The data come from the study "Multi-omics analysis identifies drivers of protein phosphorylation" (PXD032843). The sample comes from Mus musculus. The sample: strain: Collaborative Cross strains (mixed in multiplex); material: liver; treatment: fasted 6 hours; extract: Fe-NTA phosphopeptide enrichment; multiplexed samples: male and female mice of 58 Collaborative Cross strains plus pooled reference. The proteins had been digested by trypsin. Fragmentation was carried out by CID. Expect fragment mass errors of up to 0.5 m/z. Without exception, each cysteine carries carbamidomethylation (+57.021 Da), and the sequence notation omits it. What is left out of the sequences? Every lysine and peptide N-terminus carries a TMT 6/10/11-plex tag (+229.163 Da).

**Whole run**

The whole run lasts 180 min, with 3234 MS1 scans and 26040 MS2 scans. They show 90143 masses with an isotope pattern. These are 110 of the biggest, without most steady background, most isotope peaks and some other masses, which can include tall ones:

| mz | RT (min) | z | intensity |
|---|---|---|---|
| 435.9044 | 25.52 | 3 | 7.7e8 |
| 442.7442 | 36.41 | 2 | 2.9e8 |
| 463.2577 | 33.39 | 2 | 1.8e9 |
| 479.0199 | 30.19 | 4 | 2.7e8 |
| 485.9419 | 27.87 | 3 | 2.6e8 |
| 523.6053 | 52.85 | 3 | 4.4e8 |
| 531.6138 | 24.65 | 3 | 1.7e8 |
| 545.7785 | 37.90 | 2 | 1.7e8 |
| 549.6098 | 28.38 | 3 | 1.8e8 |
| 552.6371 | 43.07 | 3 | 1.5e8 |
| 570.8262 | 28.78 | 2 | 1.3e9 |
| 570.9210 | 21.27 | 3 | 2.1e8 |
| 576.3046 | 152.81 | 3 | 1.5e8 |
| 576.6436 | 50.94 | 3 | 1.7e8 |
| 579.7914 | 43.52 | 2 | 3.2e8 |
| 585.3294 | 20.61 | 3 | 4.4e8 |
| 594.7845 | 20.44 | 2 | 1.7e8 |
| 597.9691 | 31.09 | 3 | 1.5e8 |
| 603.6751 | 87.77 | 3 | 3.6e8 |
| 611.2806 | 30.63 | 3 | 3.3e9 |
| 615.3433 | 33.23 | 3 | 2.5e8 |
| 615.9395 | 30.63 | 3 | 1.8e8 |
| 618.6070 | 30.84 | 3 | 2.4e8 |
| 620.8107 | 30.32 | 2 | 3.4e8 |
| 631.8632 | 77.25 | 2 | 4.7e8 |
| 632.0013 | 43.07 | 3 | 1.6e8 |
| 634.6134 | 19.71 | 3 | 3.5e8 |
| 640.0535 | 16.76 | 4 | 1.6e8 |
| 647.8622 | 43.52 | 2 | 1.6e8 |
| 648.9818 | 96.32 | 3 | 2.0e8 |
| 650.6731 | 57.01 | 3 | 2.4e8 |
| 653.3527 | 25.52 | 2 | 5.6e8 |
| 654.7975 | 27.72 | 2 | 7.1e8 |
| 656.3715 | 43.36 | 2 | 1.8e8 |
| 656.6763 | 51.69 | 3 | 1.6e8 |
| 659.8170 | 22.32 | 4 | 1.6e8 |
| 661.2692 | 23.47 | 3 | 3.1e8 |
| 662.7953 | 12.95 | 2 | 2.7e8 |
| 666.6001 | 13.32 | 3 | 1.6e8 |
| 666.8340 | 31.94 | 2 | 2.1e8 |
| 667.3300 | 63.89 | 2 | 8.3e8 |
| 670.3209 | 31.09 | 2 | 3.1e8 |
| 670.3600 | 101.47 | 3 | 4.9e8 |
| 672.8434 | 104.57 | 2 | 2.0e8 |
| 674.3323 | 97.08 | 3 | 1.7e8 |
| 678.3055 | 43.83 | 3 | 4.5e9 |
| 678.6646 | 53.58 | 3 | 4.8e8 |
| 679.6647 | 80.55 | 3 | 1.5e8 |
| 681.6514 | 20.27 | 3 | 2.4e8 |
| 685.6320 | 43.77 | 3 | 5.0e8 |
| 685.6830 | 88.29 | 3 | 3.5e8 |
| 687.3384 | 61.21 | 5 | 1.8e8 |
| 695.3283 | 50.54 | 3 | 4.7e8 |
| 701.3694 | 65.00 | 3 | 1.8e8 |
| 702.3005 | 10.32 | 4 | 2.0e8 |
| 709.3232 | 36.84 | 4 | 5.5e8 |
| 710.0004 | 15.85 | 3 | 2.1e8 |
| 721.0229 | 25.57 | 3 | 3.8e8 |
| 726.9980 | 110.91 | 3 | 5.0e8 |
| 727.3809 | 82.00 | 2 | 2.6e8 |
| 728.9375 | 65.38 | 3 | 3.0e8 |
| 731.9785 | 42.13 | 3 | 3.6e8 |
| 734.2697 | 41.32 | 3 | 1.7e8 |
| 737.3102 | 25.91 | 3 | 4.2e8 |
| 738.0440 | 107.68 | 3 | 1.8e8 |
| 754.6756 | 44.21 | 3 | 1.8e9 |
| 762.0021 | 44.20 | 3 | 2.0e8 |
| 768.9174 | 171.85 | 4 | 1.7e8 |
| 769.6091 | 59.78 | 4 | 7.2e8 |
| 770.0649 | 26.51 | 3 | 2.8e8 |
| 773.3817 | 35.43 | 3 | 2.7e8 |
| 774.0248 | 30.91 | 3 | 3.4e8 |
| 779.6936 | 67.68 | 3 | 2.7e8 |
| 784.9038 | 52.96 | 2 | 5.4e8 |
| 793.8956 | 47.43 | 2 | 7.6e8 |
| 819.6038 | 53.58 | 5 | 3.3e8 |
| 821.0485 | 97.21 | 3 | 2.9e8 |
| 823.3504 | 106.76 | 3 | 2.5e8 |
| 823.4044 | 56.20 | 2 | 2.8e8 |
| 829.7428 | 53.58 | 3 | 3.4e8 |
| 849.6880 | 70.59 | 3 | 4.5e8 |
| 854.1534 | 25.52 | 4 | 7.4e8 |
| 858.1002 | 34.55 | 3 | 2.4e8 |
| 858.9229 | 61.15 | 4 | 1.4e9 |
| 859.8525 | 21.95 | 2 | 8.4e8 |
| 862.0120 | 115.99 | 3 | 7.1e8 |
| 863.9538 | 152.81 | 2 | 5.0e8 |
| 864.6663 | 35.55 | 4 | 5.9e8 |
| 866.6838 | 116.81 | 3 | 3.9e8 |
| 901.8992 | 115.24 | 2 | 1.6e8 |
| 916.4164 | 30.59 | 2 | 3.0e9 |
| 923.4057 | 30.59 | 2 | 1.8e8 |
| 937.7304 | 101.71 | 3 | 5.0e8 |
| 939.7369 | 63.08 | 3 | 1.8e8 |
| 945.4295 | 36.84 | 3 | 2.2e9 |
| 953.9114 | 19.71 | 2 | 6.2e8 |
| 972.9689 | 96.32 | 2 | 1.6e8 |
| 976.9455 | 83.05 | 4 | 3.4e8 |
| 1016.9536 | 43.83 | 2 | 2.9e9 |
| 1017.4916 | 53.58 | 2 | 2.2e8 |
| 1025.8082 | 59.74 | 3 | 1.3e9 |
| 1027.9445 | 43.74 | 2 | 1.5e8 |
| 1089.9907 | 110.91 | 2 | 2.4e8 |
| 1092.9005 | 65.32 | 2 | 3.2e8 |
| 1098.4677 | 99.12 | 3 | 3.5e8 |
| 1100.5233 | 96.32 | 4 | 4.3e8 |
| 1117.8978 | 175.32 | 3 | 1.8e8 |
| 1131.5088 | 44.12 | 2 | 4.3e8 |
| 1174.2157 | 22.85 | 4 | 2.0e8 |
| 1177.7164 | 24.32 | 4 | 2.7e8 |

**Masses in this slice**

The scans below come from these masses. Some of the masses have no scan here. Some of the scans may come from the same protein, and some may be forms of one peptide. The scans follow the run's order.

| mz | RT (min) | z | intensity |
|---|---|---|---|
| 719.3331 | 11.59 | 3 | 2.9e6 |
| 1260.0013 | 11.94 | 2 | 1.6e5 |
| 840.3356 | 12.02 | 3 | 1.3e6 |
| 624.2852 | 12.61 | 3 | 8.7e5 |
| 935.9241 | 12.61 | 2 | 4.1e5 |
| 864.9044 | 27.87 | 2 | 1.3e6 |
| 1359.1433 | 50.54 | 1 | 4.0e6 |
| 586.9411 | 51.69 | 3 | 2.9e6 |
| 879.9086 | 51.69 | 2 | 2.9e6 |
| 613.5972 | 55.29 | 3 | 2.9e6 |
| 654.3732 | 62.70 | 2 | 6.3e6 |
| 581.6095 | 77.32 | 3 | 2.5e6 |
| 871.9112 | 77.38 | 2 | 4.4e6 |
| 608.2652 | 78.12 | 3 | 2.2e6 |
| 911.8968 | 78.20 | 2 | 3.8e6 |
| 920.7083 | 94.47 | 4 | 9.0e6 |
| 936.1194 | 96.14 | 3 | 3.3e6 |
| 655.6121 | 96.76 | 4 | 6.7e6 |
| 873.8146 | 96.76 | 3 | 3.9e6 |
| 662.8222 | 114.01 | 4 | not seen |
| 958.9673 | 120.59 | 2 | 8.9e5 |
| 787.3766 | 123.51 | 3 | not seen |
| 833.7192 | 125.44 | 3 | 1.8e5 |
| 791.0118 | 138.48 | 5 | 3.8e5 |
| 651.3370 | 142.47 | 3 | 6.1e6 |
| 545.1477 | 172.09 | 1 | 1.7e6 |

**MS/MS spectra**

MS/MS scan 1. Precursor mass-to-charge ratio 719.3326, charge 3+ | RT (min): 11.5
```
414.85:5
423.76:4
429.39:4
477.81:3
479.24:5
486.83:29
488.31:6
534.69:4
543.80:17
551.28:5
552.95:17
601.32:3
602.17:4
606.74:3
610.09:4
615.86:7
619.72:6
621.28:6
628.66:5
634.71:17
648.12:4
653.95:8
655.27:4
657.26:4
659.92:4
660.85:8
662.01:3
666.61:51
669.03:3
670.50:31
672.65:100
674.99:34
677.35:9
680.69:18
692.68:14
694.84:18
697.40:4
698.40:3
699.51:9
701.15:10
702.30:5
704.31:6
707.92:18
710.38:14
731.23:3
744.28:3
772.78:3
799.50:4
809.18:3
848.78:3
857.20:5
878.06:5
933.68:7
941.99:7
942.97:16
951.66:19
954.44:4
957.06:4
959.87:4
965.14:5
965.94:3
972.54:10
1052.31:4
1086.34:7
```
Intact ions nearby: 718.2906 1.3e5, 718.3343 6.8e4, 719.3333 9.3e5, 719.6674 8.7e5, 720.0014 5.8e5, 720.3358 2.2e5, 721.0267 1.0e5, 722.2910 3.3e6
Leading candidate: QRT[Phospho]LEDEEEQERER (99%)
Source protein: Ladinin-1 (Lad1, P57016)
Peak identities:
477.81	b6-H3PO4 2+
543.80	y8-H2O 2+
552.95	y8 2+
606.74	b8-H3PO4 2+
674.99	y10 2+
677.35	b3-H2O
710.38	b4-H3PO4
878.06	b12-H3PO4 2+
954.44	b6-H3PO4

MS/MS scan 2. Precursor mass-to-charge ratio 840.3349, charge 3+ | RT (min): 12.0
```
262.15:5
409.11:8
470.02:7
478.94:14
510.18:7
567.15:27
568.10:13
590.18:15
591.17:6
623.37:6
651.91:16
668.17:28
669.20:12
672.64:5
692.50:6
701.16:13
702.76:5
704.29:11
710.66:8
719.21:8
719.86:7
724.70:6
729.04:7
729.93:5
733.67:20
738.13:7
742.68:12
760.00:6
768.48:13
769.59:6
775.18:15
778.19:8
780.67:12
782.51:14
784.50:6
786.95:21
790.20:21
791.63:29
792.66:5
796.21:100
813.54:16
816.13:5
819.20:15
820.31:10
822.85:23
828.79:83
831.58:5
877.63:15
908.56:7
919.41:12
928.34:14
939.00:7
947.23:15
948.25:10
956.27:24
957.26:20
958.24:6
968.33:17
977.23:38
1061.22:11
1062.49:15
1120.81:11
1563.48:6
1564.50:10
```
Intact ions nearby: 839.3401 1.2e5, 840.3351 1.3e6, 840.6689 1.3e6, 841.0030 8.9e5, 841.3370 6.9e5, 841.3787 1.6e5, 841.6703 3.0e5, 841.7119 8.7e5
Leading candidate: CTVNDQNS[Phospho]DGYCQTGTM[Oxidation]SR (99%)
Source protein: Desmoplakin (Dsp, E9Q557)
Peak identities:
262.15	y2
409.11	y3
510.18	y4
567.15	y5
568.10	y5 iso1
590.18	b3
591.17	b3 iso1
623.37	b9-H3PO4 2+
651.91	b10-H3PO4 2+
668.17	y6
669.20	y6 iso1
672.64	b9 2+
701.16	b10 2+
704.29	b4
733.67	b11-H3PO4 2+
738.13	y13-H3PO4 2+
782.51	b11 2+
786.95	y13 2+
796.21	y7
813.54	b12-H3PO4 2+
819.20	b5
820.31	b5 iso1
877.63	b13-H3PO4 2+
919.41	a6
928.34	b14-H3PO4 2+
947.23	b6
948.25	b6 iso1
956.27	y8
977.23	b14 2+
1061.22	b7
1120.81	b17-H2O 2+ or b17-NH3 2+
1563.48	b11

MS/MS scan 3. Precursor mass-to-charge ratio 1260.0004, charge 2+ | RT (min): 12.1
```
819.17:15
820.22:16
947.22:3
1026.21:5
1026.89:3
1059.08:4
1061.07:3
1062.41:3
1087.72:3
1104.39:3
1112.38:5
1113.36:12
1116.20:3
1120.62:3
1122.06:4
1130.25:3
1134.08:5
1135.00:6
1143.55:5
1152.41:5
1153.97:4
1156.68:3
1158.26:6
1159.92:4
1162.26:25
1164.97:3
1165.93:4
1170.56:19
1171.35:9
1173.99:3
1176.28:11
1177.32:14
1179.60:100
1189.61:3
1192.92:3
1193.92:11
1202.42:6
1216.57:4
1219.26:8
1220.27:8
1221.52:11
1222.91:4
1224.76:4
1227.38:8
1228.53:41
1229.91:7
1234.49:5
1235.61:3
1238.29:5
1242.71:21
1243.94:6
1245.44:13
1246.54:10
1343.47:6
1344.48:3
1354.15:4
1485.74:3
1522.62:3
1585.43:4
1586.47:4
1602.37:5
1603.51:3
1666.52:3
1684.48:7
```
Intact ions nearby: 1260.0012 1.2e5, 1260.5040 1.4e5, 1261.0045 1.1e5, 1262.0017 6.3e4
Leading candidate: CTVNDQNS[Phospho]DGYCQTGTM[Oxidation]SR (75%) / CTVNDQNSDGYCQTGTM[Oxidation]S[Phospho]R (5%) / another sequence or form (20%)
Localization is not certain.
Source protein: Desmoplakin (Dsp, E9Q557), if the peptide is right
Peak identities for the leading candidate:
819.17	b5
947.22	b6
1130.25	b8-H3PO4
1176.28	y10
1228.53	b8
1245.44	b9-H3PO4
1246.54	b9-H3PO4 iso1
1343.47	b9
1344.48	b9 iso1

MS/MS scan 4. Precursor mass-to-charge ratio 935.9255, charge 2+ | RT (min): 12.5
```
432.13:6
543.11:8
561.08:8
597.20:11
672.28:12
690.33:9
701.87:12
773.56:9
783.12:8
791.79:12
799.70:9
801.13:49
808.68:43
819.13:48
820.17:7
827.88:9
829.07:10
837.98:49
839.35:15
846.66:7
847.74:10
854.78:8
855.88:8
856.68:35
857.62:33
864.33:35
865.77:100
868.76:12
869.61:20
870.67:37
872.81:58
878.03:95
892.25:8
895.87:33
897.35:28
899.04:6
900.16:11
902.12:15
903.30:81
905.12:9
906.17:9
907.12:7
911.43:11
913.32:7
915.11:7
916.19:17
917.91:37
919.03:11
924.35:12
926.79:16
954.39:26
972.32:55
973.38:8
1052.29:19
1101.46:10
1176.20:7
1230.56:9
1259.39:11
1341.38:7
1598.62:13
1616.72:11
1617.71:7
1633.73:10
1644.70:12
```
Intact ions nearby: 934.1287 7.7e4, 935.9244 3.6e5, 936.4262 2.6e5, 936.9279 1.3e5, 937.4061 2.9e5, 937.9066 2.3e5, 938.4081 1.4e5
Leading candidate: QRT[Phospho]LEDEEEQER (99%)
Source protein: Ladinin-1 (Lad1, P57016)
Peak identities:
432.13	y3
543.11	y4-H2O
561.08	y4
597.20	b3-H3PO4
672.28	y5-H2O
690.33	y5
799.70	b11-H3PO4 2+
819.13	y6
820.17	y6 iso1
839.35	b5-H3PO4
916.19	y7-H2O
926.79	precursor-H2O 2+
954.39	b6-H3PO4
1052.29	b6
1176.20	y9
1259.39	y10-H3PO4
1341.38	b9-H3PO4
1598.62	b11-H3PO4

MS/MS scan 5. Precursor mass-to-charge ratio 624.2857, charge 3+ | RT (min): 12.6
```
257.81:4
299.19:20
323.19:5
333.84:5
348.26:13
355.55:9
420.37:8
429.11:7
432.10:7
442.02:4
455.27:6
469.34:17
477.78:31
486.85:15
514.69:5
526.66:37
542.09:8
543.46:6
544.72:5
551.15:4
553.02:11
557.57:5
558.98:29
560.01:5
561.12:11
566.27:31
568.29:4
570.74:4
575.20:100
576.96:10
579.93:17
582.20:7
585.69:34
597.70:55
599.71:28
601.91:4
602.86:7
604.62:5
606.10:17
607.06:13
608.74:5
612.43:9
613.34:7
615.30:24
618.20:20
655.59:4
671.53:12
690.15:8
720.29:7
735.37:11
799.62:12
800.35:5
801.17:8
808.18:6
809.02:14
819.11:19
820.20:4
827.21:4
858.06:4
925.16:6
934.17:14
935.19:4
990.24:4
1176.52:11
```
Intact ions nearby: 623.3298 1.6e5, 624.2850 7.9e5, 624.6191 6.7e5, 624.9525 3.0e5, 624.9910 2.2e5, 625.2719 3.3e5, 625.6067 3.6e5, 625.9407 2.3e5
The same neutral mass as scan 4, at another charge and at about the same time. Shared peaks include that scan's y3, y4, y5, y6 and y9.
Leading candidate: QRT[Phospho]LEDEEEQER (99%)
Source protein: Ladinin-1 (Lad1, P57016)
Peak identities:
299.19	b3-H3PO4 2+
348.26	b3 2+
355.55	b4-H3PO4 2+
420.37	b5-H3PO4 2+
432.10	y3
469.34	b5 2+
477.78	b6-H3PO4 2+
526.66	b6 2+
542.09	b7-H3PO4 2+
561.12	y4
618.20	precursor-H2O 3+
655.59	b8 2+
671.53	b9-H3PO4 2+
690.15	y5
720.29	b9 2+
735.37	b10-H3PO4 2+
799.62	b11-H3PO4 2+
801.17	y6-H2O
808.18	b4
819.11	y6
820.20	y6 iso1
934.17	y7
935.19	y7 iso1
1176.52	y9

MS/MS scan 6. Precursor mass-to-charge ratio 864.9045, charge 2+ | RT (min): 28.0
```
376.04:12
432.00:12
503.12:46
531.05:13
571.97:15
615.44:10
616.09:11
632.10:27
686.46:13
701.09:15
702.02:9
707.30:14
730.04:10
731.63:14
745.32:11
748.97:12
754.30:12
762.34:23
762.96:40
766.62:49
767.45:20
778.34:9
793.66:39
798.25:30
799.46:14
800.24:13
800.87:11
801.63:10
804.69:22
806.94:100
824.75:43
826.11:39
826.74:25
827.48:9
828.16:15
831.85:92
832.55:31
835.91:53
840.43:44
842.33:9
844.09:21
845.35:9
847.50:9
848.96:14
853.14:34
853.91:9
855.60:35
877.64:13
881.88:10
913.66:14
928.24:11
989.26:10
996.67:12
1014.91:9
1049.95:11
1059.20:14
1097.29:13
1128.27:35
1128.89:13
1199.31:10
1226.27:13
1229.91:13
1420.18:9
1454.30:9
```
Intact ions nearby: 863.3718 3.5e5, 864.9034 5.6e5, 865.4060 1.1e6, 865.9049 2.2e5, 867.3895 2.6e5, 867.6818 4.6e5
Leading candidate: SADS[Phospho]ENALTVQER (99%)
Source protein: Mitogen-activated protein kinase kinase kinase 3 (Map3k3, Q61084)
Peak identities:
432.00	y3
503.12	b3
531.05	y4
571.97	b4-H3PO4
632.10	y5
701.09	b5-H3PO4
745.32	y6
798.25	y7-H2O
855.60	precursor-H2O 2+
1059.20	y9
1097.29	b8
1128.27	y10-H3PO4
1199.31	b10-H3PO4
1226.27	y10

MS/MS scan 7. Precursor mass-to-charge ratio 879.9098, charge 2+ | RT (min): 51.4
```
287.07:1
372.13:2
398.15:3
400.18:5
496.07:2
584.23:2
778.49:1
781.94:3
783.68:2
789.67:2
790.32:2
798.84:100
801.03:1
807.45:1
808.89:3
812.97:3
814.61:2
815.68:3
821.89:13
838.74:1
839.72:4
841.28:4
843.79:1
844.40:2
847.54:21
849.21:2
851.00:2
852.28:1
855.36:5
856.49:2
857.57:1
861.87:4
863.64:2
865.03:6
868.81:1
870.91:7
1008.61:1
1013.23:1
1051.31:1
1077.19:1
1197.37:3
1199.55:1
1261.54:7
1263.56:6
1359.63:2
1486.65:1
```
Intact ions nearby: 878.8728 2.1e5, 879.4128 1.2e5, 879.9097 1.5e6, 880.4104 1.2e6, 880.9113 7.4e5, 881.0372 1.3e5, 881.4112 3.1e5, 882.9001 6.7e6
Leading candidate: GLPSPYNM[Oxidation]SAPGS[Phospho]R (90%)
Source protein: Desmoplakin (Dsp, E9Q557)
Peak identities:
372.13	a2
398.15	y4-H3PO4
400.18	b2
584.23	b4
870.91	precursor-H2O 2+
1261.54	y12-H3PO4
1263.56	b10
1359.63	y12
1486.65	b13-H3PO4

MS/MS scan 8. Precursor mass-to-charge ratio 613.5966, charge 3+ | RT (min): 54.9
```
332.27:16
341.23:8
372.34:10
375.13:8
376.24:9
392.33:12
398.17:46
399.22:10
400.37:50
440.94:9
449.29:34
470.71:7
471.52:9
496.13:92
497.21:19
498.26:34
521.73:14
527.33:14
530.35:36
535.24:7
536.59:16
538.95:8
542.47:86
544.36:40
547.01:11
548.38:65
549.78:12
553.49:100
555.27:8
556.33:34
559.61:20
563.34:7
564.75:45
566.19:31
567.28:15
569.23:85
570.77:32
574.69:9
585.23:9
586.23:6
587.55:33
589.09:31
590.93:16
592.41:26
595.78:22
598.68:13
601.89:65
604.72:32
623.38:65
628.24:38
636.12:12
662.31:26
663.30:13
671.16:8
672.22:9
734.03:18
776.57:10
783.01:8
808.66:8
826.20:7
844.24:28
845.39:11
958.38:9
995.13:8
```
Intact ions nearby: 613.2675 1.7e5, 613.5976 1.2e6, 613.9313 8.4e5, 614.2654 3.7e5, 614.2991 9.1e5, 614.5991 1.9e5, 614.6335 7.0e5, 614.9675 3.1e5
Leading candidate: GLPSPYNM[Oxidation]S[Phospho]APGS[Phospho]R (95%)
Source protein: Desmoplakin (Dsp, E9Q557)
Peak identities:
372.34	a2
392.33	y7-H3PO4 2+
398.17	y4-H3PO4
400.37	b2
449.29	y8-H3PO4 2+
470.71	b7-H2O 2+
496.13	y4
498.26	y8 2+
544.36	b8-H2O 2+
553.49	b8 2+
623.38	b10-H3PO4 2+
628.24	y10 2+
636.12	y6-H3PO4
734.03	y6
844.24	b6
845.39	b6 iso1
958.38	b7
995.13	y8

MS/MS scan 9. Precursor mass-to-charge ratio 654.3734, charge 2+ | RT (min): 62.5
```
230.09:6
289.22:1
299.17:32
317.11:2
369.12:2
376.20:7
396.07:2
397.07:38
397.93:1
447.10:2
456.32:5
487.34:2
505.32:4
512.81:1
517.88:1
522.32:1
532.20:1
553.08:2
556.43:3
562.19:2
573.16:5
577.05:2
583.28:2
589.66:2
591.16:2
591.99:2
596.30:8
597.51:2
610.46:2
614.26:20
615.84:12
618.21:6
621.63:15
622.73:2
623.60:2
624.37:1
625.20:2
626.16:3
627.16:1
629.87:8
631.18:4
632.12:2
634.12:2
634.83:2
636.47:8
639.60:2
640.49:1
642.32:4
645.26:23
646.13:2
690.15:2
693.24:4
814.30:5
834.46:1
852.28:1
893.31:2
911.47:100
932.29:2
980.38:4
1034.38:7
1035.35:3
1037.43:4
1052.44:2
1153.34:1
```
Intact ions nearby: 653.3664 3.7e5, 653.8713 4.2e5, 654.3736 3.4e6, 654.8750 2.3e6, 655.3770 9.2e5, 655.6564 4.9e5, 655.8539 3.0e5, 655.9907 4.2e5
Leading candidate: S[Phospho]PPVLEK (98%)
Source protein: Ladinin-1 (Lad1, P57016)
Peak identities:
376.20	y1
396.07	b2-H3PO4
397.07	b1
397.93	b1 iso1
456.32	y6 2+
505.32	y2
573.16	b3-H2O
591.16	b3
618.21	y3
645.26	precursor-H2O 2+
690.15	b4
814.30	y5
834.46	b6-H3PO4
911.47	y6
932.29	b6

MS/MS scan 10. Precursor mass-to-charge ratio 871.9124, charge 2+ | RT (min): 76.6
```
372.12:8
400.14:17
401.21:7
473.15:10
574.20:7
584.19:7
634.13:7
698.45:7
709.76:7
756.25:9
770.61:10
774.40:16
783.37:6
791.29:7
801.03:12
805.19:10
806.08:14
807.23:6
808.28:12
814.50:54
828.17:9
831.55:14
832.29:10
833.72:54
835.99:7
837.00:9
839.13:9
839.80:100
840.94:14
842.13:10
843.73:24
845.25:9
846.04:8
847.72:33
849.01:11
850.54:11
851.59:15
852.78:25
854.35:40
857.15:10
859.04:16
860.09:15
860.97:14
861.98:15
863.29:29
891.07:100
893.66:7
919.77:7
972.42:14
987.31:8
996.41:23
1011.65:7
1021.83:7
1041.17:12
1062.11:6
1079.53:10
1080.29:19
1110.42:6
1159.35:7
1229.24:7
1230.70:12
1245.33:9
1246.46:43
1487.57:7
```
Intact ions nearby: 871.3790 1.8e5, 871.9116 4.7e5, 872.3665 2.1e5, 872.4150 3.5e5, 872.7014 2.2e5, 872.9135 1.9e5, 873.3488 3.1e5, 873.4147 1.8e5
Leading candidate: GLPS[Phospho]PYNMSAPGSR (60%) / GLPSPYNMS[Phospho]APGSR (15%) / GLPSPYNMSAPGS[Phospho]R (10%) / another sequence or form (15%)
Localization is not certain.
Source protein: Desmoplakin (Dsp, E9Q557)
Peak identities for the leading candidate:
372.12	a2
400.14	b2
574.20	y6
1079.53	y10
1246.46	y11

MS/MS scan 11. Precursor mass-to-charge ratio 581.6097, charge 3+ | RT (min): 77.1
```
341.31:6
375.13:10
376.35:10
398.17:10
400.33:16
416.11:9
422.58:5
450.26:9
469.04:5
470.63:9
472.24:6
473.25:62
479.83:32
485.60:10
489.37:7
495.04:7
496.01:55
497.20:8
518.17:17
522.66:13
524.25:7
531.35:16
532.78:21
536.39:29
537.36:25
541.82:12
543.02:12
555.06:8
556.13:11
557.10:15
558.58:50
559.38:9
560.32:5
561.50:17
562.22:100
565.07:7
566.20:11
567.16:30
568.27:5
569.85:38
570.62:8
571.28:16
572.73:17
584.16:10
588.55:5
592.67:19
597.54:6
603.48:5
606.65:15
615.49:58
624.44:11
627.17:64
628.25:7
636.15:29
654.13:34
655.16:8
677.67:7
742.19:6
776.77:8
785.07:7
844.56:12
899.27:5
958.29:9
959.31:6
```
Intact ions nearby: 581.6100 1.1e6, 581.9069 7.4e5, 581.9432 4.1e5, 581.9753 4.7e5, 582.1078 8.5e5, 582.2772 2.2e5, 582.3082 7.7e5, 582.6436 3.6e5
Against scan 8, the neutral mass is about 95.96 Da lighter. Recurring here: that scan's b2, b6, b7 and y4. Moved by the same mass, divided by the ion's charge: scan 8's y8 to 899.27, y8 2+ to 450.26.
Leading candidate: GLPSPYNMSAPGS[Phospho]R (95%)
Source protein: Desmoplakin (Dsp, E9Q557)
Peak identities:
398.17	y4-H3PO4
400.33	b2
450.26	y8 2+
479.83	b7 2+
496.01	y4
531.35	y10-H3PO4 2+ or y9 2+
536.39	b8-H2O 2+
556.13	y6-H3PO4
566.20	b4-H2O
567.16	y5
568.27	y5 iso1
584.16	b4
615.49	b10-H2O 2+
624.44	b10 2+
636.15	y6-H2O
654.13	y6
655.16	y6 iso1
844.56	b6
899.27	y8
958.29	b7
959.31	b7 iso1

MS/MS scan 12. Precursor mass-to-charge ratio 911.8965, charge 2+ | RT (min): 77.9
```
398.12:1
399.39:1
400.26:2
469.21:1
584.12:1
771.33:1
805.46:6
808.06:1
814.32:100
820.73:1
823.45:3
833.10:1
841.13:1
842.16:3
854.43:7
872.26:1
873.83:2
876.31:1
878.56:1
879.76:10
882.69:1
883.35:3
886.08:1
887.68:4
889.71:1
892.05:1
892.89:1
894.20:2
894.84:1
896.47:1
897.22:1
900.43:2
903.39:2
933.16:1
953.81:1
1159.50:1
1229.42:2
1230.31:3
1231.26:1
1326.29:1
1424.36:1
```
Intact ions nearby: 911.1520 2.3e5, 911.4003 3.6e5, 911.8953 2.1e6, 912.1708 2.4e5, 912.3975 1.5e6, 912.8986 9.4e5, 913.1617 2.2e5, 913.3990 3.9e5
Leading candidate: GLPS[Phospho]PYNMSAPGS[Phospho]R (75%) / GLPSPYNMS[Phospho]APGS[Phospho]R (10%) / another sequence or form (15%)
Localization is not certain.
Source protein: Desmoplakin (Dsp, E9Q557)
Peak identities for the leading candidate: -

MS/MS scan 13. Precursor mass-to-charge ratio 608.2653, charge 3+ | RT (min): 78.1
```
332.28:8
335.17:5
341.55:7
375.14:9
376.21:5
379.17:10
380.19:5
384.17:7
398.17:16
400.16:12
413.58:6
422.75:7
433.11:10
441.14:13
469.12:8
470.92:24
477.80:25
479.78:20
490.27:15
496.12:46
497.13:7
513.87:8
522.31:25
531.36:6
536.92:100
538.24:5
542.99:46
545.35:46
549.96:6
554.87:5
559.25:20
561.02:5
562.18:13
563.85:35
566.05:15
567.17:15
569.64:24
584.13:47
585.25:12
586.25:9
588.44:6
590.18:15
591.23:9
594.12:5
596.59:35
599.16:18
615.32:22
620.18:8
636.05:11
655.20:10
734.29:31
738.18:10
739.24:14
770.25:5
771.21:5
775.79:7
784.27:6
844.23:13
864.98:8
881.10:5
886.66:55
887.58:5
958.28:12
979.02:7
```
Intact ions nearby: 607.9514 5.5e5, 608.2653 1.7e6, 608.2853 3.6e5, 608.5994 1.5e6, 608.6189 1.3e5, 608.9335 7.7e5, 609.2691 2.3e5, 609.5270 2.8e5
Relative to scan 11, the neutral mass is about 79.97 Da heavier. Recurring here: that scan's b2, b4, b6, b7, b7 2+ and y4. Shifted by that mass, divided by the ion's charge: scan 11's y6 to 734.29, y8 2+ to 490.27.
Leading candidate: GLPSPYNMS[Phospho]APGS[Phospho]R (99%)
Source protein: Desmoplakin (Dsp, E9Q557)
Peak identities:
384.17	y7-H3PO4 2+
398.17	y4-H3PO4
400.16	b2
433.11	y7 2+
441.14	y8-H3PO4 2+
469.12	y5-H3PO4 or a3
470.92	b7-H2O 2+
479.78	b7 2+
490.27	y8 2+
496.12	y4
545.35	b8 2+
584.13	b4
585.25	b4 iso1
636.05	y6-H3PO4
734.29	y6
775.79	b13-H3PO4 2+
844.23	b6
958.28	b7

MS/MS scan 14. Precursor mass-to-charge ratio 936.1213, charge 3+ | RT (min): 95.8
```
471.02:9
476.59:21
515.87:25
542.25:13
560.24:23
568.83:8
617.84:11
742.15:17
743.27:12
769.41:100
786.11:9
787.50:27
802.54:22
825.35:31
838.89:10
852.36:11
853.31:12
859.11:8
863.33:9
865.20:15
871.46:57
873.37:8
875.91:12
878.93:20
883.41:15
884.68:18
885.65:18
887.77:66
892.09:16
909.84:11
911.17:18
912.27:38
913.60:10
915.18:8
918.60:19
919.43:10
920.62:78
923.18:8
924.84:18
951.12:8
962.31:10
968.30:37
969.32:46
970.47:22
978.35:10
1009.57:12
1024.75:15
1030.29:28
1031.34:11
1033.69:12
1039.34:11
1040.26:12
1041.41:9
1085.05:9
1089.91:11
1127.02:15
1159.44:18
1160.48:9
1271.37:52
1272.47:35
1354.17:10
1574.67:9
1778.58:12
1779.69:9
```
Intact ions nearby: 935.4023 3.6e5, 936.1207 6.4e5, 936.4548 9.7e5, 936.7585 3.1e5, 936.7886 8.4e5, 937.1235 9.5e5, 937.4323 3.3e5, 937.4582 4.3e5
Leading candidate: SRSPVDS[Phospho]PVPASMFAPEPSSPGAAR (50%) / SRS[Phospho]PVDSPVPASMFAPEPSSPGAAR (15%) / SRSPVDSPVPASMFAPEPSS[Phospho]PGAAR (15%) / SRSPVDSPVPAS[Phospho]MFAPEPSSPGAAR (10%) / another sequence or form (10%)
Localization is not certain.
Source protein: GTP-binding protein 1 (Gtpbp1, O08582)
Peak identities for the leading candidate:
471.02	y5 or b7-H3PO4 2+
542.25	b3-H2O
560.24	b3
617.84	b9 2+ or b10-H3PO4 2+
742.15	y8
853.31	y9-H2O or b6-H2O
871.46	y9 or b6
884.68	b14 2+ or y18 2+
1039.34	y11

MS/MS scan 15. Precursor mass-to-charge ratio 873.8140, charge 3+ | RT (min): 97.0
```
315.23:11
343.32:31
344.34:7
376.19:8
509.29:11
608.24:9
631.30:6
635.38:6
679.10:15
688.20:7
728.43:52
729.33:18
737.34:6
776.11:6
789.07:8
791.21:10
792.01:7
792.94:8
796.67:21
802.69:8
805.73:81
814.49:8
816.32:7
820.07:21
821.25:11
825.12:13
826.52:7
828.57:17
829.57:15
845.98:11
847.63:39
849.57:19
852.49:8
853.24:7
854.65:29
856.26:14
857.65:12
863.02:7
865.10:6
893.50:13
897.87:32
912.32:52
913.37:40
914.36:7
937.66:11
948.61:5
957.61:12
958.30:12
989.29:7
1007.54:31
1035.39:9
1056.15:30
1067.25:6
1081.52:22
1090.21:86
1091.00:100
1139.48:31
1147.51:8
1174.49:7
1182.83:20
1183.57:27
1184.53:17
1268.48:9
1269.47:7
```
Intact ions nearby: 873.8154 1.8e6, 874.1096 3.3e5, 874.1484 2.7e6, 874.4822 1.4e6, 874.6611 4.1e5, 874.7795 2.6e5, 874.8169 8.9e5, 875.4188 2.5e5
Leading candidate: LPS[Phospho]VEEAEVSKPSPPASK (99%)
Source protein: Ladinin-1 (Lad1, P57016)
Peak identities:
315.23	a1
343.32	b1
376.19	y1
509.29	b3-H3PO4
608.24	b4-H3PO4
631.30	y4
635.38	y8 2+
679.10	y9 2+
728.43	y5
729.33	y5 iso1
737.34	b5-H3PO4
792.94	y11 2+
805.73	b11-H3PO4 2+
828.57	y12 2+
854.65	b11 2+
893.50	y13 2+
897.87	b13-H3PO4 2+
912.32	y7
937.66	b13-H2O 2+ or b7-H3PO4
948.61	y14-H2O 2+
957.61	y14 2+
1007.54	y15 2+
1035.39	b7
1081.52	y16-H2O 2+
1091.00	y16 2+
1139.48	y17 2+

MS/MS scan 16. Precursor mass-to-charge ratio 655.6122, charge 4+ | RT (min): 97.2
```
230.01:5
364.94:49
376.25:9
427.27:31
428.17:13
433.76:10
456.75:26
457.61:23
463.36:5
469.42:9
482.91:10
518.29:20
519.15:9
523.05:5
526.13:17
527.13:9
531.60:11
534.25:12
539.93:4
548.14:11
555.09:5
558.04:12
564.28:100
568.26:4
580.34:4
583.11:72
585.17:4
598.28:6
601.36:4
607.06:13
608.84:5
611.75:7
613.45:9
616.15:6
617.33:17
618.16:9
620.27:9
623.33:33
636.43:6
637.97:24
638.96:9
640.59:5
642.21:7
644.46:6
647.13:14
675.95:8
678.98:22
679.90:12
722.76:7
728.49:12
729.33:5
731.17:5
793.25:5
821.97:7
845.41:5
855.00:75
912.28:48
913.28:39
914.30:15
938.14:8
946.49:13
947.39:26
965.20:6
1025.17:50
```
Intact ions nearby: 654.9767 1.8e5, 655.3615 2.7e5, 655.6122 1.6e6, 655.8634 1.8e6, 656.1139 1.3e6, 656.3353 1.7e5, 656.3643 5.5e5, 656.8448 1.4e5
The same neutral mass as scan 15, in a different charge state and at about the same time. Shared peaks include that scan's y1, y7 and y9 2+.
Leading candidate: LPS[Phospho]VEEAEVSKPSPPASK (99%)
Source protein: Ladinin-1 (Lad1, P57016)
Peak identities:
364.94	y5 2+
376.25	y1
456.75	y7 2+
518.29	b7 2+
534.25	y3
583.11	b9-H3PO4 2+
607.06	b3
623.33	b9-H2O 2+
678.98	y9 2+
728.49	y10 2+ or y5
845.41	b11-H2O 2+
912.28	y7
946.49	b13 2+

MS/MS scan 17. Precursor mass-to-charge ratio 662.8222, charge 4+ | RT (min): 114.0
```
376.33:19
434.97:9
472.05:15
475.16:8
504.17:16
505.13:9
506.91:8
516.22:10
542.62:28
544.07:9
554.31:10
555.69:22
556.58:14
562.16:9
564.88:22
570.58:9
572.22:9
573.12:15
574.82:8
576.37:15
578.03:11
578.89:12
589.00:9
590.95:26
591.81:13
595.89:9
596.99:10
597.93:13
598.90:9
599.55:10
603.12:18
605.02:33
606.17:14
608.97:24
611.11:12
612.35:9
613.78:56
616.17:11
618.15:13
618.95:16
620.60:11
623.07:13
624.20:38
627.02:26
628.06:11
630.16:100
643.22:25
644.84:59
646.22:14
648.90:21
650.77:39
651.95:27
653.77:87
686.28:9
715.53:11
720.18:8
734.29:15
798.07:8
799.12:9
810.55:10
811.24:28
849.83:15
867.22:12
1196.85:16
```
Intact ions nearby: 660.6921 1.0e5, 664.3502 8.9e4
Leading candidate: SNS[Phospho]VGIQDAFPDGSDPTFQK (55%) / S[Phospho]NSVGIQDAFPDGSDPTFQK (30%)
Localization is not certain.
Source protein: AT-rich interactive domain-containing protein 1A (Arid1a, A2BH40)
Peak identities for the leading candidate:
376.33	y1

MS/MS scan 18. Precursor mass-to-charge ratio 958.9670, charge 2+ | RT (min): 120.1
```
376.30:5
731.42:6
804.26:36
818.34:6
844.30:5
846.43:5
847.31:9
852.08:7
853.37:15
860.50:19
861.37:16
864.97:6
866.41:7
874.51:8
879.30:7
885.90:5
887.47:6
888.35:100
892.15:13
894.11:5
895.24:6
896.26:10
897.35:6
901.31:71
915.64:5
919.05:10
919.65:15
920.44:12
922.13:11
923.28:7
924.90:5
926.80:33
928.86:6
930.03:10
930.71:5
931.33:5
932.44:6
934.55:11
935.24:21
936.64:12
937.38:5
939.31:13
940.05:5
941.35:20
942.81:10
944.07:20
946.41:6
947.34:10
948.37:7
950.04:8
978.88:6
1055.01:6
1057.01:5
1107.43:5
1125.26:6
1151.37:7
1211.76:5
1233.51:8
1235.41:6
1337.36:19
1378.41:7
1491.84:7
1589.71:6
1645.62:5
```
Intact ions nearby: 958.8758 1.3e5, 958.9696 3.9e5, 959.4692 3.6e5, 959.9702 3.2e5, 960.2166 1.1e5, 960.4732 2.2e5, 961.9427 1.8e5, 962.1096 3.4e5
Leading candidate: unassigned

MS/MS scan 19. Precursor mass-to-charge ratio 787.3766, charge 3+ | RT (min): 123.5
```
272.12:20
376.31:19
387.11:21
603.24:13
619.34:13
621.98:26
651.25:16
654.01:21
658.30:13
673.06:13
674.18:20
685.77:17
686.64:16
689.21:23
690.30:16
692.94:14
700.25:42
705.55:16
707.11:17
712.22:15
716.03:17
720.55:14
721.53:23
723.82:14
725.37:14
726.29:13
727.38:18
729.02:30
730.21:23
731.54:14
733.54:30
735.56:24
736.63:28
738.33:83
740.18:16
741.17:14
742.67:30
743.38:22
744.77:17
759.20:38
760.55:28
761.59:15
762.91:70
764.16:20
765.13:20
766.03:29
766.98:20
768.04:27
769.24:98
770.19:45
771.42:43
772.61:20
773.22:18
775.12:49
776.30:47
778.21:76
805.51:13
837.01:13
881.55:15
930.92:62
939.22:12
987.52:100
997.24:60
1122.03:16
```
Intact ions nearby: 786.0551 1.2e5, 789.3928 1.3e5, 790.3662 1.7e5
Leading candidate: SLS[Phospho]TNGENMGVAVQYLDPR (40%) / SLST[Phospho]NGENMGVAVQYLDPR (15%) / another sequence or form (45%)
Localization is not certain.
Source protein: Mitogen-activated protein kinase kinase kinase 3 (Map3k3, Q61084), if the peptide is right
Peak identities for the leading candidate:
272.12	y2
387.11	y3
651.25	b11-H3PO4 2+ or b10 2+
700.25	b11 2+
775.12	y14 2+
930.92	b15 2+
987.52	b16 2+

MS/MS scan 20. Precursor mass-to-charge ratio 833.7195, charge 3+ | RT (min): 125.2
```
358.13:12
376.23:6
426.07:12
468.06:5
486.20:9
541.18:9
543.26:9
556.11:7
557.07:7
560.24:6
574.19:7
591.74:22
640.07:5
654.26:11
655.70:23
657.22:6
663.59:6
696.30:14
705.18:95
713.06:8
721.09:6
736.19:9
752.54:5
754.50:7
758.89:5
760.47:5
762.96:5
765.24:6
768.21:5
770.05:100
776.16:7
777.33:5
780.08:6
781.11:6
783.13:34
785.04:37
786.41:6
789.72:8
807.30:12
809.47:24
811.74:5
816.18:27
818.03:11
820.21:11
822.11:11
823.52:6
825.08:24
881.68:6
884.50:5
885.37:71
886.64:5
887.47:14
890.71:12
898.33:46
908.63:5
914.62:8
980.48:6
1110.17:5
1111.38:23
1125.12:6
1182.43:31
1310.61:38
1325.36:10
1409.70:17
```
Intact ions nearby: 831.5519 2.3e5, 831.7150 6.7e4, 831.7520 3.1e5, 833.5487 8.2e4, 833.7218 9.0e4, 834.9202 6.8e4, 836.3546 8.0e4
Leading candidate: no reliable match

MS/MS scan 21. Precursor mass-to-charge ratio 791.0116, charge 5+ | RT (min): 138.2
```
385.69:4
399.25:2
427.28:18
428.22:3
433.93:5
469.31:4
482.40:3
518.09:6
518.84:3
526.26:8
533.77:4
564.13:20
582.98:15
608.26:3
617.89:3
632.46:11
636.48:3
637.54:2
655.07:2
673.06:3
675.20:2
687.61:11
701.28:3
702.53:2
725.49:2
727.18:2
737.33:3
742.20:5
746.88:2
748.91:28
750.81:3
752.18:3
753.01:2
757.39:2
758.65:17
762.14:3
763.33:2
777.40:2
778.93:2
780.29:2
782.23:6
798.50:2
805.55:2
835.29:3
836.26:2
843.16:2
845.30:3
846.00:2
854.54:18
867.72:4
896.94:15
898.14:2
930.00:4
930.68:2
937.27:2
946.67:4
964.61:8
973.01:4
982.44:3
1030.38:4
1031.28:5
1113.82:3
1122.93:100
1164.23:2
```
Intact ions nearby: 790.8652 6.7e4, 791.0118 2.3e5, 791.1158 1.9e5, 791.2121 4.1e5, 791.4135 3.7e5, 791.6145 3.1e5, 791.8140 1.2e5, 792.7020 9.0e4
Leading candidate: LPS[Phospho]VEEAEVSKPSPPASKDEDEDFQAILR (90%)
Source protein: Ladinin-1 (Lad1, P57016)
Peak identities:
582.98	b8 2+
632.46	b9 2+
687.61	y16 3+
748.91	y18 3+
805.55	b11-H3PO4 2+
854.54	b11 2+ or y12 2+
896.94	y20 3+
964.61	b6
1122.93	b17 2+ or y18 2+

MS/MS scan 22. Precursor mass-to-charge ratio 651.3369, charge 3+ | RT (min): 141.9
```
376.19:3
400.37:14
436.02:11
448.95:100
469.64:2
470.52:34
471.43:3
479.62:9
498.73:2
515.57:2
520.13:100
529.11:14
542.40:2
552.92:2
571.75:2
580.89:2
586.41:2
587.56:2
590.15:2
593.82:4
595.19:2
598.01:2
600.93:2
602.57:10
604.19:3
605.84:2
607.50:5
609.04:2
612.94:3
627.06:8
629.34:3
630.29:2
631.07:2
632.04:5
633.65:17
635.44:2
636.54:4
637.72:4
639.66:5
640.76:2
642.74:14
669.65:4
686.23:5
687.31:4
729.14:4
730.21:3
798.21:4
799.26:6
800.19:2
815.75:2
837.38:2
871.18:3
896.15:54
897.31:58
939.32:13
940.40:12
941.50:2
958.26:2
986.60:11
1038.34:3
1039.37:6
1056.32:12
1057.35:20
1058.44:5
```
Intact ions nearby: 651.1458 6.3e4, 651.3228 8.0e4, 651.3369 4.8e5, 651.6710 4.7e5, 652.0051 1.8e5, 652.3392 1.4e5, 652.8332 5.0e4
Leading candidate: DLDLLASVPS[Phospho]PSSVSR (55%) / DLDLLASVPSPSS[Phospho]VSR (10%) / DLDLLASVPSPSSVS[Phospho]R (10%) / DLDLLASVPSPS[Phospho]SVSR (10%)
Localization is not certain.
Source protein: Stromal membrane-associated protein 2 (Smap2, Q7TN29)
Peak identities for the leading candidate:
400.37	y7 2+ or b5 2+
448.95	y8 2+ or y9-H3PO4 2+
529.11	b8 2+
632.04	y6
633.65	y12 2+
686.23	b4
798.21	y8-H3PO4
896.15	y8
897.31	y9-H3PO4
939.32	b7-H2O
1056.32	b8

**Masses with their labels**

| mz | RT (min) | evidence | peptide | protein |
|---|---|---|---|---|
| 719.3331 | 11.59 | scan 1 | QRT[Phospho]LEDEEEQERER | Lad1 |
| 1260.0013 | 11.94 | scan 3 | CTVNDQNS[Phospho]DGYCQTGTM[Oxidation]SR (uncertain) | Dsp, if the peptide is right |
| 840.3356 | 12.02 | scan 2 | CTVNDQNS[Phospho]DGYCQTGTM[Oxidation]SR | Dsp |
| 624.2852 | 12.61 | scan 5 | QRT[Phospho]LEDEEEQER | Lad1 |
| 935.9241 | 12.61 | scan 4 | QRT[Phospho]LEDEEEQER | Lad1 |
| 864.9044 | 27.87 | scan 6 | SADS[Phospho]ENALTVQER | Map3k3 |
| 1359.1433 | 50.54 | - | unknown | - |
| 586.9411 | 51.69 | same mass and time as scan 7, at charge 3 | GLPSPYNM[Oxidation]SAPGS[Phospho]R | Dsp |
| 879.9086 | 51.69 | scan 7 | GLPSPYNM[Oxidation]SAPGS[Phospho]R | Dsp |
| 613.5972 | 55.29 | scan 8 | GLPSPYNM[Oxidation]S[Phospho]APGS[Phospho]R | Dsp |
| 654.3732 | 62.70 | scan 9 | S[Phospho]PPVLEK | Lad1 |
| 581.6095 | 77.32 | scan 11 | GLPSPYNMSAPGS[Phospho]R | Dsp |
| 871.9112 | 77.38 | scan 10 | GLPS[Phospho]PYNMSAPGSR (site uncertain) | Dsp |
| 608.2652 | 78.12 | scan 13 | GLPSPYNMS[Phospho]APGS[Phospho]R | Dsp |
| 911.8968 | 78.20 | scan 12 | GLPS[Phospho]PYNMSAPGS[Phospho]R (site uncertain) | Dsp |
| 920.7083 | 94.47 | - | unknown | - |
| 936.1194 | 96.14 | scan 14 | SRSPVDS[Phospho]PVPASMFAPEPSSPGAAR (site uncertain) | Gtpbp1 |
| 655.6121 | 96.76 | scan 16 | LPS[Phospho]VEEAEVSKPSPPASK | Lad1 |
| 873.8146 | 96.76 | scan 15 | LPS[Phospho]VEEAEVSKPSPPASK | Lad1 |
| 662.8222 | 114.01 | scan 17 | SNS[Phospho]VGIQDAFPDGSDPTFQK (site uncertain) | Arid1a |
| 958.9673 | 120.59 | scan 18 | unknown | - |
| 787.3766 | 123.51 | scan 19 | SLS[Phospho]TNGENMGVAVQYLDPR (only a guess) | Map3k3, if the peptide is right |
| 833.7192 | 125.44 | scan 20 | unknown | - |
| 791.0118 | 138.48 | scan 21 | LPS[Phospho]VEEAEVSKPSPPASKDEDEDFQAILR | Lad1 |
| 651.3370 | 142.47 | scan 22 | DLDLLASVPS[Phospho]PSSVSR (site uncertain) | Smap2 |
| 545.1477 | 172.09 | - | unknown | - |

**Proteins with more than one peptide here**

- Scans 1, 4, 5, 9, 15, 16 and 21: 5 peptides of Ladinin-1 (Lad1, P57016). These scans cover residues 17-30, 60-88 and 259-265 of its 528 residues.
- Scans 2, 7, 8, 10, 11, 12 and 13: 2 peptides of Desmoplakin (Dsp, E9Q557). These scans cover residues 58-76 and 2824-2837 of its 2883 residues. Scan 3 may belong here too.